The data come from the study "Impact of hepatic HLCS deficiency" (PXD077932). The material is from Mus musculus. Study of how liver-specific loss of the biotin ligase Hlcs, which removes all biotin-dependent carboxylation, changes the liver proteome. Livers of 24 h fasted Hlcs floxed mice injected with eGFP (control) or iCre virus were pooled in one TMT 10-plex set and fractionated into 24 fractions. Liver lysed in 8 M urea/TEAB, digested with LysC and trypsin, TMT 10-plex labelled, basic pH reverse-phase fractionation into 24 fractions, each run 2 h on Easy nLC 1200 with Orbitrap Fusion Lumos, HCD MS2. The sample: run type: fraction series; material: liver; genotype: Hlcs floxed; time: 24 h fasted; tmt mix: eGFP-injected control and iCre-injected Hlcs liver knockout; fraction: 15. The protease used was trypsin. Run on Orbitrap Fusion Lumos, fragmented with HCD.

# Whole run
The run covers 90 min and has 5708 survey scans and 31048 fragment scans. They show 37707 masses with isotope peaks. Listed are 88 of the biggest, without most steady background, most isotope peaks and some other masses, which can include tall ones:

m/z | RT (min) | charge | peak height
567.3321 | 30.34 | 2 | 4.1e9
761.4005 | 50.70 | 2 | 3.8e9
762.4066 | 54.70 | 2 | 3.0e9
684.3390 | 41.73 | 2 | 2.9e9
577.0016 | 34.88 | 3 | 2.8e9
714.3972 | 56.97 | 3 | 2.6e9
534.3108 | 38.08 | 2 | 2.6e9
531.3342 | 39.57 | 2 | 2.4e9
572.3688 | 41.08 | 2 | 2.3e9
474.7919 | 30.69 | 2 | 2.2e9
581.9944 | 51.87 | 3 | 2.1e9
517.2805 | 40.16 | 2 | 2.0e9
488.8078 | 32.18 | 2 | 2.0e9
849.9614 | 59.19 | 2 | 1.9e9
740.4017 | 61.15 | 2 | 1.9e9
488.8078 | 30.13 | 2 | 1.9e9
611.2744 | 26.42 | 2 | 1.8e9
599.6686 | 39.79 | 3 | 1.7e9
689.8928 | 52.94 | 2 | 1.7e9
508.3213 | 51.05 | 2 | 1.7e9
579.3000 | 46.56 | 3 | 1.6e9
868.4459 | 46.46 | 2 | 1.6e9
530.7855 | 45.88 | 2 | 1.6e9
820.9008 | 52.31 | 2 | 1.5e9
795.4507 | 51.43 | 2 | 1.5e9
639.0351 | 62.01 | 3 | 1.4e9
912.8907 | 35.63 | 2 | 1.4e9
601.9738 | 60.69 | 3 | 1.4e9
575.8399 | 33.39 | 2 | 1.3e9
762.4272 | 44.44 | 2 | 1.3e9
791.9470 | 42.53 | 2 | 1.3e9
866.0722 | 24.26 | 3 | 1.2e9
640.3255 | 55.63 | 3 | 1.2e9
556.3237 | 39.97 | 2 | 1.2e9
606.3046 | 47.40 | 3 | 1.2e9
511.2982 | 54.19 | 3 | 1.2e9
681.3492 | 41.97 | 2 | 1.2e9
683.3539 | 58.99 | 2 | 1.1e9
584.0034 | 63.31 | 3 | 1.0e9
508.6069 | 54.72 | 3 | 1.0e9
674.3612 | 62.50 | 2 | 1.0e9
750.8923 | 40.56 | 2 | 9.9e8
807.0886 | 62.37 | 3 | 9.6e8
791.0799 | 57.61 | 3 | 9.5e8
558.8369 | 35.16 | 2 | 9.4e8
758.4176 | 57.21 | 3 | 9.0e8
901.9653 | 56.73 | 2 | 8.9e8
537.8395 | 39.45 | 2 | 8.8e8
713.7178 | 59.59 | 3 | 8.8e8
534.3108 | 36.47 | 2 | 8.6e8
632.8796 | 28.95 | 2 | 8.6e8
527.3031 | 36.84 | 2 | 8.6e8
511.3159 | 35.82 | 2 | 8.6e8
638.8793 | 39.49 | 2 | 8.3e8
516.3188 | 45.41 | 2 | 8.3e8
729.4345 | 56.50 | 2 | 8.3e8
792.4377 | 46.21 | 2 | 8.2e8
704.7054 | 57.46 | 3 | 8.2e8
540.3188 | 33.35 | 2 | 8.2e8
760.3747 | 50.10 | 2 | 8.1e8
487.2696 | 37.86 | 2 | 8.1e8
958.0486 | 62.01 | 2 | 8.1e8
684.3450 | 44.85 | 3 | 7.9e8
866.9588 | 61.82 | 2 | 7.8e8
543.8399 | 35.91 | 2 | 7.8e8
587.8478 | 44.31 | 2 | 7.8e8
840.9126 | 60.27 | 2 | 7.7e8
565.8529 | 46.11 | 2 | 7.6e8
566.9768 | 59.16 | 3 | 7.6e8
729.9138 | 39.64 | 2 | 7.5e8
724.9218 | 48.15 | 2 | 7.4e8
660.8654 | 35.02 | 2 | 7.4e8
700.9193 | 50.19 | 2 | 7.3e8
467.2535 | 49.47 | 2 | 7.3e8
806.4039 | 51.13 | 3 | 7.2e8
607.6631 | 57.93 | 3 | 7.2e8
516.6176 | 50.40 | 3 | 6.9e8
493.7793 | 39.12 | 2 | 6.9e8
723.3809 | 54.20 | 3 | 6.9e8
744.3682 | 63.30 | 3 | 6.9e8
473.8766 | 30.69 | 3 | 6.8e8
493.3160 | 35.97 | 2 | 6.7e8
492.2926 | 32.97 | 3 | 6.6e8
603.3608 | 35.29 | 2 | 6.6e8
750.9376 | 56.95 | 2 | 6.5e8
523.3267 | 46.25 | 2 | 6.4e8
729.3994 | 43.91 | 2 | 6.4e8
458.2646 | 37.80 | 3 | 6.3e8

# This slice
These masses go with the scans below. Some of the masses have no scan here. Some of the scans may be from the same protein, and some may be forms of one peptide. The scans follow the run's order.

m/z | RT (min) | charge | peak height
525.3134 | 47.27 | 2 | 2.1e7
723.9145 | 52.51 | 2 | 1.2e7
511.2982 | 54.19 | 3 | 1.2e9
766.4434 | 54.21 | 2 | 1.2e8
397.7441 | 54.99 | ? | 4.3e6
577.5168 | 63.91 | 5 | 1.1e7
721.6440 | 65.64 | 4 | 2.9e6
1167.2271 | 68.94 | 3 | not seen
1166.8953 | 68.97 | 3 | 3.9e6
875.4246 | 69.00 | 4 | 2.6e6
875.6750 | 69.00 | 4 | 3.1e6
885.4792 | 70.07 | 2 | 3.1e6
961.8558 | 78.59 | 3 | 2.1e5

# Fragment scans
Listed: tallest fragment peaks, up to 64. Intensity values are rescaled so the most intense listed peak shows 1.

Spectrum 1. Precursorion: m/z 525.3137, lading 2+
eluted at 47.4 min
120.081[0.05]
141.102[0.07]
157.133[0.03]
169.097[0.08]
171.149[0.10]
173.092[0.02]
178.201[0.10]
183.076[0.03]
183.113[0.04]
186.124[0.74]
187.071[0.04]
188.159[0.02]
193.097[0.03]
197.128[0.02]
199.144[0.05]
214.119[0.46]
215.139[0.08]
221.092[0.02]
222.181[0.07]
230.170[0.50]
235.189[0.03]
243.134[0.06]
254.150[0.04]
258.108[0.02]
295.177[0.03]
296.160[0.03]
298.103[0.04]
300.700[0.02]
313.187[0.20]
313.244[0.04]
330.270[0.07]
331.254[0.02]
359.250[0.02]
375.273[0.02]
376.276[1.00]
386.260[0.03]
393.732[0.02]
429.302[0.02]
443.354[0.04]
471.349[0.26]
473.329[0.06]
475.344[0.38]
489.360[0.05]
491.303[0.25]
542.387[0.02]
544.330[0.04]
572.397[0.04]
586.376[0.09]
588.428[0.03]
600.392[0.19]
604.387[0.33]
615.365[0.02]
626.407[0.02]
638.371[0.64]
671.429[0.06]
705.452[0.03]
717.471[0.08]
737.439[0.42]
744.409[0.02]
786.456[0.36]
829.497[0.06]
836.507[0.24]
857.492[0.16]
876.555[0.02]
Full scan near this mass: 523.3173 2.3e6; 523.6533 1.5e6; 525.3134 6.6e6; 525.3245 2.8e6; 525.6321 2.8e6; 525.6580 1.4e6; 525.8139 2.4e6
Likeliest peptide: NVVVFDK[TMT6plex], secure, 98%
Assigned peaks: 376.276 y1 +K[TMT6plex], 491.303 y2 +D, 638.371 y3 +F, 737.439 y4 +V, 836.507 y5 +V, 214.119 b2 +NV, 313.187 b3 +V, 359.250 y1-NH3, 295.177 b3-H2O, 296.160 b3-NH3, 186.124 a2, 171.149 internal VV-CO, 199.144 internal VV, 120.081 imm(F), 230.170 cleaved tag

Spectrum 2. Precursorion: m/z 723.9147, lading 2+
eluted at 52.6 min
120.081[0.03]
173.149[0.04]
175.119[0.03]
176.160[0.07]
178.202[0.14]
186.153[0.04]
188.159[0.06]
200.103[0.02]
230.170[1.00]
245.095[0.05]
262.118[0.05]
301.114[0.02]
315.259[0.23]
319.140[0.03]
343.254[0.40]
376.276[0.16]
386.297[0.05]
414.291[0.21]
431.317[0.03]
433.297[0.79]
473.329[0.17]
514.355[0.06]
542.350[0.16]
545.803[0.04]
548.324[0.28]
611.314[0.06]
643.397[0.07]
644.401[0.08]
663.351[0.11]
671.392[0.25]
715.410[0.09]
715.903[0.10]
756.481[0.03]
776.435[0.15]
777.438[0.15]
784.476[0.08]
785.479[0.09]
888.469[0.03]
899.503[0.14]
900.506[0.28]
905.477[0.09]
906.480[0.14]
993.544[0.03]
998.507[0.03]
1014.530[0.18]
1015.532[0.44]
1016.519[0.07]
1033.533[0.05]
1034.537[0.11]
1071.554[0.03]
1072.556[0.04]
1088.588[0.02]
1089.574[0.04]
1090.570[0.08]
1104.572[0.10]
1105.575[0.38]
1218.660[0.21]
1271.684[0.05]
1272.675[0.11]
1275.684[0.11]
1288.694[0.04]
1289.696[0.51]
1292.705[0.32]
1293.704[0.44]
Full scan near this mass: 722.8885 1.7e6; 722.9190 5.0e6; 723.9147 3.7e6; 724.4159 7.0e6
Likeliest peptide: [TMT6plex]-LAQELDDGK[TMT6plex], secure, 99%
Assigned peaks: 376.276 y1 +K[TMT6plex], 433.297 y2 +G, 548.324 y3 +D, 663.351 y4 +D, 776.435 y5 +L, 905.477 y6 +E, 1033.533 y7 +Q, 1104.572 y8 +A, 343.254 b1 +[TMT6plex]-L, 414.291 b2 +A, 542.350 b3 +Q, 671.392 b4 +E, 784.476 b5 +L, 899.503 b6 +D, 1014.530 b7 +D, 1071.554 b8 +G, 1015.532 y7-H2O, 1016.519 y7-NH3, 315.259 a1, 386.297 a2, 514.355 a3, 643.397 a4, 756.481 a5, 200.103 internal AQ, 230.170 cleaved tag, 777.438 y5 M+1

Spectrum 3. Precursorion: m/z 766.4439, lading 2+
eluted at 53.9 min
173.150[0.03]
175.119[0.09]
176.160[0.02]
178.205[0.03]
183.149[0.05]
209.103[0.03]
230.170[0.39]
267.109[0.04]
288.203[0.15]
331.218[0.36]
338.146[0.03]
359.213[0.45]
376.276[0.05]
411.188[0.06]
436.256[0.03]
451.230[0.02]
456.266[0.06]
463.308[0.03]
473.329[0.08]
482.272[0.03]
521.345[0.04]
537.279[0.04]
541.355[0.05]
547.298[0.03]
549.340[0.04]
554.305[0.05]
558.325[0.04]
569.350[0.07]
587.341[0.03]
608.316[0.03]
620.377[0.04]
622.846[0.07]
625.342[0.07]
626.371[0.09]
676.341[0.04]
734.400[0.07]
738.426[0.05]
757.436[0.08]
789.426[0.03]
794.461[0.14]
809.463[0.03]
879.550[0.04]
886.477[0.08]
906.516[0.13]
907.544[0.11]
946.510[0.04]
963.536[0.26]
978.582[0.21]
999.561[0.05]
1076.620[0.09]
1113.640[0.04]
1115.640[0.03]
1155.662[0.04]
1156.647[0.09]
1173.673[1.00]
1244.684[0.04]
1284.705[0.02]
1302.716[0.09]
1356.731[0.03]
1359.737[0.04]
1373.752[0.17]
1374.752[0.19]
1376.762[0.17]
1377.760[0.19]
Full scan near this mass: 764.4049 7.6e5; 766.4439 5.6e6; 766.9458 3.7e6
Likeliest peptide: [TMT6plex]-EPLGPALAHELR, secure, 99%
Assigned peaks: 175.119 y1 +R, 288.203 y2 +L, 554.305 y4 +HE, 625.342 y5 +A, 738.426 y6 +L, 809.463 y7 +A, 906.516 y8 +P, 963.536 y9 +G, 482.272 y9^2, 1076.620 y10 +L, 1173.673 y11 +P, 587.341 y11^2, 359.213 b1 +[TMT6plex]-E, 456.266 b2 +P, 569.350 b3 +L, 626.371 b4 +G, 794.461 b6 +PA, 907.544 b7 +L, 978.582 b8 +A, 1115.640 b9 +H, 558.325 b9^2, 1244.684 b10 +E, 622.846 b10^2, 537.279 y4-NH3, 608.316 y5-NH3, 946.510 y9-NH3, 1155.662 y11-H2O, 1156.647 y11-NH3, 331.218 a1, 541.355 a3, 879.550 a7, 757.436 p-H2O^2, 209.103 internal AH, 267.109 internal HE, 338.146 internal AHE, 436.256 internal PLGPA, 451.230 internal LAHE, 549.340 internal PLGPAL, 230.170 cleaved tag

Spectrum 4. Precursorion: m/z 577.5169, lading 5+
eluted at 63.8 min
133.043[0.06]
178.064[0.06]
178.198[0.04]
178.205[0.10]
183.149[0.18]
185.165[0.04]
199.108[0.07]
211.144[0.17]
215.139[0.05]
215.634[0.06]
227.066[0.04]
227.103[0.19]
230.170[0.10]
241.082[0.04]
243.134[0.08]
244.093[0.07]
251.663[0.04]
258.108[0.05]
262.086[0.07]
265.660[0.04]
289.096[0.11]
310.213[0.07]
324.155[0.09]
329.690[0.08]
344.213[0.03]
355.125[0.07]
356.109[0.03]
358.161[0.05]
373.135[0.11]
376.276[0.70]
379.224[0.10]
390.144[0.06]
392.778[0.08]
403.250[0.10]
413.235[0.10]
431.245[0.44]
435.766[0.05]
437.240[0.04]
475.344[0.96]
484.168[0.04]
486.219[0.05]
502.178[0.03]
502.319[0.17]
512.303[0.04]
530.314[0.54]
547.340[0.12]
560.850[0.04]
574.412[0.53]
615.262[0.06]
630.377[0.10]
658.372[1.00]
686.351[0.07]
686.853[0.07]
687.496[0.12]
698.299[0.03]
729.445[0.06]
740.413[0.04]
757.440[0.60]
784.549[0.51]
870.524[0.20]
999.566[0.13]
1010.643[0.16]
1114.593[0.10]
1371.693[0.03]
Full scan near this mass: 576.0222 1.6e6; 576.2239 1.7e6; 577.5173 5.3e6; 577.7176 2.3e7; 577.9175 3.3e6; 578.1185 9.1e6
Likeliest peptide: [TMT6plex]-GGSVQVLEDQELTC[Carbamidomethyl]QPEPLVVK[TMT6plex], secure, 99%
Assigned peaks: 376.276 y1 +K[TMT6plex], 475.344 y2 +V, 574.412 y3 +V, 687.496 y4 +L, 784.549 y5 +P, 392.778 y5^2, 1010.643 y7 +PE, 344.213 b2 +[TMT6plex]-GG, 431.245 b3 +S, 530.314 b4 +V, 658.372 b5 +Q, 757.440 b6 +V, 870.524 b7 +L, 999.566 b8 +E, 1114.593 b9 +D, 1371.693 b11 +QE, 560.850 y8-H2O^2, 413.235 b3-H2O, 512.303 b4-H2O, 740.413 b6-NH3, 403.250 a3, 502.319 a4, 630.377 a5, 729.445 a6, 183.149 internal PL-CO, 199.108 internal PE-CO, 211.144 internal PL, 215.139 internal LT, 227.103 internal PE, 243.134 internal LE, 244.093 internal DQ, 258.108 internal QE, 262.086 internal TC[Carbamidomethyl], 289.096 internal C[Carbamidomethyl]Q, 310.213 internal PLV, 324.155 internal PEP, 355.125 internal EDQ-H2O, 358.161 internal LED, 373.135 internal EDQ, 390.144 internal TC[Carbamidomethyl]Q, 437.240 internal PEPL, 486.219 internal LEDQ, 502.178 internal EDQE, 133.043 imm(C(cam)), 230.170 cleaved tag

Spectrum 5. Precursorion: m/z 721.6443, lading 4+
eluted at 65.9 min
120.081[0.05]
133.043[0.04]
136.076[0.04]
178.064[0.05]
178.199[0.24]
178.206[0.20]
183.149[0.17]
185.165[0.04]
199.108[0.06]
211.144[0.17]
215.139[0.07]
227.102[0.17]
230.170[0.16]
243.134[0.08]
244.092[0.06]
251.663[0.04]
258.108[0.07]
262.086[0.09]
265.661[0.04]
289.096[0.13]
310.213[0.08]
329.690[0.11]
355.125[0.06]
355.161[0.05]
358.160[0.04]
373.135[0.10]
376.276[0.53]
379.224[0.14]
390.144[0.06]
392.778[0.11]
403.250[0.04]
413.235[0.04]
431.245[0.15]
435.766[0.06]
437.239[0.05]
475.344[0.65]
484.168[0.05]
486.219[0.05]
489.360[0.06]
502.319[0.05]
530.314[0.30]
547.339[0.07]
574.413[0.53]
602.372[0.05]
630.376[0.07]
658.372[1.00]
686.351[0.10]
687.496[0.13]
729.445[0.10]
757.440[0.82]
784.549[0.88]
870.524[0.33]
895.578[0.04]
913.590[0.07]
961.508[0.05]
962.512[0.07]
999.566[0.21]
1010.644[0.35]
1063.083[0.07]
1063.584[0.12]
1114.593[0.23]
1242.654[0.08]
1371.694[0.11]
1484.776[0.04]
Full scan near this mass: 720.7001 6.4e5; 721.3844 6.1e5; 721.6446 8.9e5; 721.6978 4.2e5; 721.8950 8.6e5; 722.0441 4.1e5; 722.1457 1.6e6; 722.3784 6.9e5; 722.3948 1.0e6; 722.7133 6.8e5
The same neutral mass as scan 4, in a different charge state, but 2 min later. Recurring here: scan 4's b11, y1, y2, y3, y4, y5, y5^2 and y7.
Likeliest peptide: [TMT6plex]-GGSVQVLEDQELTC[Carbamidomethyl]QPEPLVVK[TMT6plex], secure, 99%
Assigned peaks: 376.276 y1 +K[TMT6plex], 475.344 y2 +V, 574.413 y3 +V, 687.496 y4 +L, 784.549 y5 +P, 392.778 y5^2, 913.590 y6 +E, 1010.644 y7 +P, 431.245 b3 +[TMT6plex]-GGS, 530.314 b4 +V, 658.372 b5 +Q, 757.440 b6 +V, 870.524 b7 +L, 999.566 b8 +E, 1114.593 b9 +D, 1242.654 b10 +Q, 1371.694 b11 +E, 1484.776 b12 +L, 895.578 y6-H2O, 413.235 b3-H2O, 403.250 a3, 502.319 a4, 630.376 a5, 729.445 a6, 183.149 internal PL-CO, 199.108 internal PE-CO, 211.144 internal PL, 215.139 internal LT, 227.102 internal PE, 243.134 internal LE, 244.092 internal DQ, 258.108 internal QE, 262.086 internal TC[Carbamidomethyl], 289.096 internal C[Carbamidomethyl]Q, 310.213 internal PLV, 355.125 internal EDQ-H2O, 355.161 internal QPE, 358.160 internal LED, 373.135 internal EDQ, 390.144 internal TC[Carbamidomethyl]Q, 437.239 internal PEPL, 486.219 internal LEDQ, 133.043 imm(C(cam)), 230.170 cleaved tag

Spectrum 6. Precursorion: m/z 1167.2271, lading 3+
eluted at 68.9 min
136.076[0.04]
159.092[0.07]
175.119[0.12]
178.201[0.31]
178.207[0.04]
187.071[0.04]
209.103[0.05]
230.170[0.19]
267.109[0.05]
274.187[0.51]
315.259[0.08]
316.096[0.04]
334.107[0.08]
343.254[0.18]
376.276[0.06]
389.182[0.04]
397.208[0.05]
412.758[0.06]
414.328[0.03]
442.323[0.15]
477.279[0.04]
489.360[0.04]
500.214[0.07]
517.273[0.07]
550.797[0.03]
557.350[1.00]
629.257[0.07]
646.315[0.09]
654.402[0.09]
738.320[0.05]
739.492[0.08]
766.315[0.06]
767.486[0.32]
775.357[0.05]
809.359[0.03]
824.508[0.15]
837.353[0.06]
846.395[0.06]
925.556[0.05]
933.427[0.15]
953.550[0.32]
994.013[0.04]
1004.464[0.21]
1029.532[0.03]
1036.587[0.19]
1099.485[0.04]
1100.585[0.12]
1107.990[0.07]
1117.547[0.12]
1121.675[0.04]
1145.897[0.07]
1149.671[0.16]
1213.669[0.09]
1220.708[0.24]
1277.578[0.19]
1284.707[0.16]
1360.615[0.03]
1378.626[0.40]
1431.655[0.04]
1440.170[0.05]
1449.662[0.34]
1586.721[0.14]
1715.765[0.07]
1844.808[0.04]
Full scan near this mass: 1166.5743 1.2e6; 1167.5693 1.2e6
Likeliest peptide: [TMT6plex]-LVDPLGEM[Oxidation]LAPSWEEHATC[Carbamidomethyl]LASAEEQDVR as its M+1 isotope, secure, 99%
Assigned peaks: 175.119 y1 +R, 274.187 y2 +V, 517.273 y4 +QD, 646.315 y5 +E, 775.357 y6 +E, 846.395 y7 +A, 933.427 y8 +S, 1004.464 y9 +A, 1117.547 y10 +L, 1277.578 y11 +C[Carbamidomethyl], 1378.626 y12 +T, 1449.662 y13 +A, 1586.721 y14 +H, 1715.765 y15 +E, 1844.808 y16 +E, 1107.990 y19^2 +PSW, 343.254 b1 +[TMT6plex]-L, 442.323 b2 +V, 557.350 b3 +D, 654.402 b4 +P, 767.486 b5 +L, 824.508 b6 +G, 953.550 b7 +E, 1100.585 b8 +M[Oxidation], 1213.669 b9 +L, 1284.707 b10 +A, 1360.615 y12-H2O, 1431.655 y13-H2O, 1099.485 y19-NH3^2, 1036.587 b8-CH4SO, 1149.671 b9-CH4SO, 1220.708 b10-CH4SO, 315.259 a1, 414.328 a2, 739.492 a5, 925.556 a7, 187.071 internal GE, 209.103 internal HA, 267.109 internal EH, 316.096 internal GEM[Oxidation]-H2O, 334.107 internal GEM[Oxidation], 397.208 internal PLGE, 500.214 internal PSWE, 629.257 internal PSWEE, 766.315 internal PSWEEH, 159.092 imm(W), 230.170 cleaved tag

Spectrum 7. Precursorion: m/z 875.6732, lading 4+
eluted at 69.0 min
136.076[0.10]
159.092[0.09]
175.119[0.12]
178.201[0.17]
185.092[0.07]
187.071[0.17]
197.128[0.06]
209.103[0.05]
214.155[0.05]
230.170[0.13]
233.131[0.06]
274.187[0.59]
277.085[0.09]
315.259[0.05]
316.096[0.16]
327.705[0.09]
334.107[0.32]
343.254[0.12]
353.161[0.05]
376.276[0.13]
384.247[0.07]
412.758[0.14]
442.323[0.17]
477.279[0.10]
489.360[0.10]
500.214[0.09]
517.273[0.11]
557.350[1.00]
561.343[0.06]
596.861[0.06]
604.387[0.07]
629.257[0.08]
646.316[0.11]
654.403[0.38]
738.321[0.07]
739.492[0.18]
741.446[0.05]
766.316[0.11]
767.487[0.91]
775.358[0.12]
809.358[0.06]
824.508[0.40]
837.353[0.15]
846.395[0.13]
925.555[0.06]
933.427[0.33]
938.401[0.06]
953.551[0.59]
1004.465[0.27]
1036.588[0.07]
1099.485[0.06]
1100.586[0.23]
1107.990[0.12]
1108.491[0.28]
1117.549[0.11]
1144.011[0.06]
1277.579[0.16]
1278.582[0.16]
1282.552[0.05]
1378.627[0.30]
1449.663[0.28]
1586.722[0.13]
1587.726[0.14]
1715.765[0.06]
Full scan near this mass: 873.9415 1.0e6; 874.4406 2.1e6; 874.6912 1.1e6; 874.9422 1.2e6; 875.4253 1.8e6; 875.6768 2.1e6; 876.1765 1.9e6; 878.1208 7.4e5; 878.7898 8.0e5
Likeliest peptide: [TMT6plex]-LVDPLGEM[Oxidation]LAPSWEEHATC[Carbamidomethyl]LASAEEQDVR as its M+1 isotope, secure, 99%
Assigned peaks: 175.119 y1 +R, 274.187 y2 +V, 517.273 y4 +QD, 646.316 y5 +E, 775.358 y6 +E, 846.395 y7 +A, 933.427 y8 +S, 1004.465 y9 +A, 1117.549 y10 +L, 1277.579 y11 +C[Carbamidomethyl], 1378.627 y12 +T, 1449.663 y13 +A, 1586.722 y14 +H, 1715.765 y15 +E, 1107.990 y19^2, 343.254 b1 +[TMT6plex]-L, 442.323 b2 +V, 557.350 b3 +D, 654.403 b4 +P, 767.487 b5 +L, 824.508 b6 +G, 953.551 b7 +E, 1100.586 b8 +M[Oxidation], 1099.485 y19-NH3^2, 1036.588 b8-CH4SO, 315.259 a1, 739.492 a5, 925.555 a7, 185.092 internal PS, 187.071 internal GE, 209.103 internal HA, 277.085 internal EM[Oxidation], 316.096 internal GEM[Oxidation]-H2O, 334.107 internal GEM[Oxidation], 500.214 internal PSWE, 629.257 internal PSWEE, 766.316 internal PSWEEH, 159.092 imm(W), 230.170 cleaved tag, 1108.491 y19^2 M+1, 1278.582 y11 M+1, 1587.726 y14 M+1

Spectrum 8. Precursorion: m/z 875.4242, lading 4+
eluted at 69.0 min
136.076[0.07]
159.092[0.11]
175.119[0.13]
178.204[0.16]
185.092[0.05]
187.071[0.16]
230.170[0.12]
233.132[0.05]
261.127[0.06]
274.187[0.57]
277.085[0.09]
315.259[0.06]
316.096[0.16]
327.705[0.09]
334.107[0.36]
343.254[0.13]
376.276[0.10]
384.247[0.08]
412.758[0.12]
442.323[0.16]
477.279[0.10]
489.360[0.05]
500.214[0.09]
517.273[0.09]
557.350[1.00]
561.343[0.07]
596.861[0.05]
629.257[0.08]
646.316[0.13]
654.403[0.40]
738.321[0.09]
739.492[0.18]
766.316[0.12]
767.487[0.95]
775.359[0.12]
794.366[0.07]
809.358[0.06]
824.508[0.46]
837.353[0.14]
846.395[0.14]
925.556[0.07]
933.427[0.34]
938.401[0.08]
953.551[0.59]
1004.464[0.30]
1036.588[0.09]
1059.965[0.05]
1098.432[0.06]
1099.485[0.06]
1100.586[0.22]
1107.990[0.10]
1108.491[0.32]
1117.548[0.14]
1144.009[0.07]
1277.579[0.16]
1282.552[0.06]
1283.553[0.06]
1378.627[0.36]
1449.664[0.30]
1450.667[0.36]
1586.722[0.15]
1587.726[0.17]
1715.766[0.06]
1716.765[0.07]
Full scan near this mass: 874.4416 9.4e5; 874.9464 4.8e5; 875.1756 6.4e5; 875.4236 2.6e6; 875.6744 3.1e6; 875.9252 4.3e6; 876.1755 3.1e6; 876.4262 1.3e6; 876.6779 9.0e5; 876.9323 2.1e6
Likeliest peptide: [TMT6plex]-LVDPLGEM[Oxidation]LAPSWEEHATC[Carbamidomethyl]LASAEEQDVR, secure, 99%
Assigned peaks: 175.119 y1 +R, 274.187 y2 +V, 517.273 y4 +QD, 646.316 y5 +E, 775.359 y6 +E, 846.395 y7 +A, 933.427 y8 +S, 1004.464 y9 +A, 1117.548 y10 +L, 1277.579 y11 +C[Carbamidomethyl], 1378.627 y12 +T, 1449.664 y13 +A, 1586.722 y14 +H, 1715.766 y15 +E, 1107.990 y19^2, 343.254 b1 +[TMT6plex]-L, 442.323 b2 +V, 557.350 b3 +D, 654.403 b4 +P, 767.487 b5 +L, 824.508 b6 +G, 953.551 b7 +E, 1100.586 b8 +M[Oxidation], 1099.485 y19-NH3^2, 1036.588 b8-CH4SO, 315.259 a1, 739.492 a5, 925.556 a7, 185.092 internal PS, 187.071 internal GE, 233.132 internal M[Oxidation]L-CO, 261.127 internal M[Oxidation]L, 277.085 internal EM[Oxidation], 316.096 internal GEM[Oxidation]-H2O, 334.107 internal GEM[Oxidation], 500.214 internal PSWE, 629.257 internal PSWEE, 766.316 internal PSWEEH, 159.092 imm(W), 230.170 cleaved tag, 1450.667 y13 M+1, 1587.726 y14 M+1, 1716.765 y15 M+1

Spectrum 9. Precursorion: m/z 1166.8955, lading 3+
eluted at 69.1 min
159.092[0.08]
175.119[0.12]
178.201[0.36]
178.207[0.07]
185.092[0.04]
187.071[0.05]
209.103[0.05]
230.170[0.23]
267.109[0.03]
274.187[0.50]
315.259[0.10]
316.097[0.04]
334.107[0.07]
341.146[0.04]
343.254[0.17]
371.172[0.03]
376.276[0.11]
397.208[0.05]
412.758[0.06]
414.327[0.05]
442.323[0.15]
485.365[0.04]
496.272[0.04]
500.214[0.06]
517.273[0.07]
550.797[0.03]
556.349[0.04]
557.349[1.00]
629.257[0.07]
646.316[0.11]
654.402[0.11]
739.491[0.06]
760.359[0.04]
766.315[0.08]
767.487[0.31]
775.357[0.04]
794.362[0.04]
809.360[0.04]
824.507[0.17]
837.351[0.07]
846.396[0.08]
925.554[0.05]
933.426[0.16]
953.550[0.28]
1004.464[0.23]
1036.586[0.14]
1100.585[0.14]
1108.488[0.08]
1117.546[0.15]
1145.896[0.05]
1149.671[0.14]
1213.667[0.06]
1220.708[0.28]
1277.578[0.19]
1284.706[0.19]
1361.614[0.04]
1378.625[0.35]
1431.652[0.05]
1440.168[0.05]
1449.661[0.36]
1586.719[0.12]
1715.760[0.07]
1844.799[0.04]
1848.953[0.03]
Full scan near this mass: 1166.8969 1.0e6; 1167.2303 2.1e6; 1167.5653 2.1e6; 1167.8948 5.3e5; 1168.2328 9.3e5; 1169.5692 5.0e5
The same neutral mass as scan 8, at another charge and at about the same time. The peaks in common include scan 8's y8, y9, y10, y11, y12, y13, y14 and y15.
Likeliest peptide: [TMT6plex]-LVDPLGEM[Oxidation]LAPSWEEHATC[Carbamidomethyl]LASAEEQDVR, secure, 99%
Assigned peaks: 175.119 y1 +R, 274.187 y2 +V, 517.273 y4 +QD, 646.316 y5 +E, 775.357 y6 +E, 846.396 y7 +A, 933.426 y8 +S, 1004.464 y9 +A, 1117.546 y10 +L, 1277.578 y11 +C[Carbamidomethyl], 1378.625 y12 +T, 1449.661 y13 +A, 1586.719 y14 +H, 1715.760 y15 +E, 1844.799 y16 +E, 343.254 b1 +[TMT6plex]-L, 442.323 b2 +V, 557.349 b3 +D, 654.402 b4 +P, 767.487 b5 +L, 824.507 b6 +G, 953.550 b7 +E, 1100.585 b8 +M[Oxidation], 1213.667 b9 +L, 1284.706 b10 +A, 1431.652 y13-H2O, 1036.586 b8-CH4SO, 1149.671 b9-CH4SO, 1220.708 b10-CH4SO, 1848.953 b15-CH4SO, 315.259 a1, 414.327 a2, 739.491 a5, 925.554 a7, 185.092 internal PS, 187.071 internal GE, 209.103 internal HA, 267.109 internal EH, 316.097 internal GEM[Oxidation]-H2O, 334.107 internal GEM[Oxidation], 371.172 internal PSW, 397.208 internal PLGE, 500.214 internal PSWE, 629.257 internal PSWEE, 766.315 internal PSWEEH, 159.092 imm(W), 230.170 cleaved tag

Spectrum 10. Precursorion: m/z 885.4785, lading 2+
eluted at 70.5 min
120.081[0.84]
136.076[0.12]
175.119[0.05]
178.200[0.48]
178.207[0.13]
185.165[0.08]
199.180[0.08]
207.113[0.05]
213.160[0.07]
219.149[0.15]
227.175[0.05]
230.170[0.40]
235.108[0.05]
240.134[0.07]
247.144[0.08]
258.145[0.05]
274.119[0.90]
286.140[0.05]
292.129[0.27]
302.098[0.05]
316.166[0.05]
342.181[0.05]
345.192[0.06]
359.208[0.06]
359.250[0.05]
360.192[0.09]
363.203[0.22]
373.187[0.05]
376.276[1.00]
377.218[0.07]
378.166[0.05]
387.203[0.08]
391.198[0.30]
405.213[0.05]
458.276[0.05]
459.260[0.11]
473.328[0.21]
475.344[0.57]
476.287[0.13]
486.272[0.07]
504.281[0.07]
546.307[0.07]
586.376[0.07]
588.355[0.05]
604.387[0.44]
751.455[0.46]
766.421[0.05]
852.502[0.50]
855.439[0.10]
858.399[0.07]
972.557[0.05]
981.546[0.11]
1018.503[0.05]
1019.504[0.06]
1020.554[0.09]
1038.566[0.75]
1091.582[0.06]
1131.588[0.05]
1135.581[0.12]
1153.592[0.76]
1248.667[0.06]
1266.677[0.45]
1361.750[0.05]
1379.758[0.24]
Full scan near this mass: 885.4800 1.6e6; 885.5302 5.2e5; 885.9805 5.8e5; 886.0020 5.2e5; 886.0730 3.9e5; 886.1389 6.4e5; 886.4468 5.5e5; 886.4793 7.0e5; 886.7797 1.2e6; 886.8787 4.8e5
Likeliest peptide: GSFVLLDGETFEVK[TMT6plex], secure, 99%
Assigned peaks: 376.276 y1 +K[TMT6plex], 475.344 y2 +V, 604.387 y3 +E, 751.455 y4 +F, 852.502 y5 +T, 981.546 y6 +E, 1038.566 y7 +G, 1153.592 y8 +D, 1266.677 y9 +L, 1379.758 y10 +L, 292.129 b3 +GSF, 391.198 b4 +V, 504.281 b5 +L, 1019.504 b10, 359.250 y1-NH3, 586.376 y3-H2O, 1020.554 y7-H2O, 1135.581 y8-H2O, 1248.667 y9-H2O, 1361.750 y10-H2O, 274.119 b3-H2O, 373.187 b4-H2O, 486.272 b5-H2O, 363.203 a4, 476.287 a5, 185.165 internal VL-CO, 199.180 internal LL-CO, 207.113 internal SF-CO, 213.160 internal VL, 219.149 internal FV-CO, 227.175 internal LL, 235.108 internal SF, 247.144 internal FV, 286.140 internal LDG, 302.098 internal DGE, 378.166 internal ETF, 120.081 imm(F), 230.170 cleaved tag

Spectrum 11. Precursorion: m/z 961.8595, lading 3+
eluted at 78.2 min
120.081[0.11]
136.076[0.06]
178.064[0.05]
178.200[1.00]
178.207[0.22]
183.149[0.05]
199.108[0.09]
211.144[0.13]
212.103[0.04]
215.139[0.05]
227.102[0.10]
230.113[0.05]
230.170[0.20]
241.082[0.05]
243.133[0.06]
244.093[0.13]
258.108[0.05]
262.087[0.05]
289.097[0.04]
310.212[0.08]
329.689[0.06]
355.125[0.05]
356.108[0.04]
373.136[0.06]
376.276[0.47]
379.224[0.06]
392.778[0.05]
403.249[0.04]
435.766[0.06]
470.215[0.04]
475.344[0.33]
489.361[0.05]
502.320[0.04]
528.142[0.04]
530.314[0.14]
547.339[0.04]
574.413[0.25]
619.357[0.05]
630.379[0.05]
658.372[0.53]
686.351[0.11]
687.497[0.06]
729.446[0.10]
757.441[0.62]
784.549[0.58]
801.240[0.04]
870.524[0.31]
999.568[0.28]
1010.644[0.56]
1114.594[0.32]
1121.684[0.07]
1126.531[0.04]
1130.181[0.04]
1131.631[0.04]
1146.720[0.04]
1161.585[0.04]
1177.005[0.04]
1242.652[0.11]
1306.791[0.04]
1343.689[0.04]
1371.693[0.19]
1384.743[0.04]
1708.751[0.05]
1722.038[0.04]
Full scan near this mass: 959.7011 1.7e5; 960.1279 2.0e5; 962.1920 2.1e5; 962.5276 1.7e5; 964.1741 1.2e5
Same neutral mass as scan 4, at another charge, but 14 min later. The peaks in common include that scan's b11, y1, y2, y3, y4, y5, y5^2 and y7.
Likeliest peptide: [TMT6plex]-GGSVQVLEDQELTC[Carbamidomethyl]QPEPLVVK[TMT6plex], secure, 99%
Assigned peaks: 376.276 y1 +K[TMT6plex], 475.344 y2 +V, 574.413 y3 +V, 687.497 y4 +L, 784.549 y5 +P, 392.778 y5^2, 1010.644 y7 +PE, 530.314 b4, 658.372 b5 +Q, 757.441 b6 +V, 870.524 b7 +L, 999.568 b8 +E, 1114.594 b9 +D, 1242.652 b10 +Q, 1371.693 b11 +E, 1121.684 y8-NH3, 403.249 a3, 502.320 a4, 630.379 a5, 729.446 a6, 183.149 internal PL-CO, 199.108 internal PE-CO, 211.144 internal PL, 215.139 internal LT, 227.102 internal PE, 230.113 internal QE-CO, 243.133 internal LE, 244.093 internal DQ, 258.108 internal QE, 262.087 internal TC[Carbamidomethyl], 289.097 internal C[Carbamidomethyl]Q, 310.212 internal PLV, 355.125 internal EDQ-H2O, 373.136 internal EDQ, 230.170 cleaved tag

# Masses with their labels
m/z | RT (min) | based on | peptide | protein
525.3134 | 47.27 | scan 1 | NVVVFDK[TMT6plex] | Prpf19
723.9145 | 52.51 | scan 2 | [TMT6plex]-LAQELDDGK[TMT6plex] | Pgm3
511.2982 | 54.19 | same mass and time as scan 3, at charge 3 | [TMT6plex]-EPLGPALAHELR | Selenbp2 (or a close relative)
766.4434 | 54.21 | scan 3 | [TMT6plex]-EPLGPALAHELR | Selenbp2 (or a close relative)
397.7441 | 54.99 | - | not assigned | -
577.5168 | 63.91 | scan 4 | [TMT6plex]-GGSVQVLEDQELTC[Carbamidomethyl]QPEPLVVK[TMT6plex] | Selenbp2 (or a close relative)
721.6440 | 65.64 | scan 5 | [TMT6plex]-GGSVQVLEDQELTC[Carbamidomethyl]QPEPLVVK[TMT6plex] | Selenbp2 (or a close relative)
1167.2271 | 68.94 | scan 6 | [TMT6plex]-LVDPLGEM[Oxidation]LAPSWEEHATC[Carbamidomethyl]LASAEEQDVR as its M+1 isotope | Pgm3
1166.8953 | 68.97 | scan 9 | [TMT6plex]-LVDPLGEM[Oxidation]LAPSWEEHATC[Carbamidomethyl]LASAEEQDVR | Pgm3
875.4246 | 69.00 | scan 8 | [TMT6plex]-LVDPLGEM[Oxidation]LAPSWEEHATC[Carbamidomethyl]LASAEEQDVR | Pgm3
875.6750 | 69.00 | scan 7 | [TMT6plex]-LVDPLGEM[Oxidation]LAPSWEEHATC[Carbamidomethyl]LASAEEQDVR as its M+1 isotope | Pgm3
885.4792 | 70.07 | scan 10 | GSFVLLDGETFEVK[TMT6plex] | Selenbp2 (or a close relative)
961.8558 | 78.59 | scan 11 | [TMT6plex]-GGSVQVLEDQELTC[Carbamidomethyl]QPEPLVVK[TMT6plex] | Selenbp2 (or a close relative)

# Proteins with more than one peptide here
- Scans 2, 6, 7, 8 and 9: 2 peptides of Phosphoacetylglucosamine mutase (Pgm3, Q9CYR6). These scans cover residues 75-103 and 390-398 of its 542 residues.
- Scans 3, 4, 5, 10 and 11: 3 peptides of Selenium-binding protein 2 (Selenbp2, Q63836). These scans cover residues 161-174, 358-379 and 449-460 of its 472 residues. Each could also come from a close relative.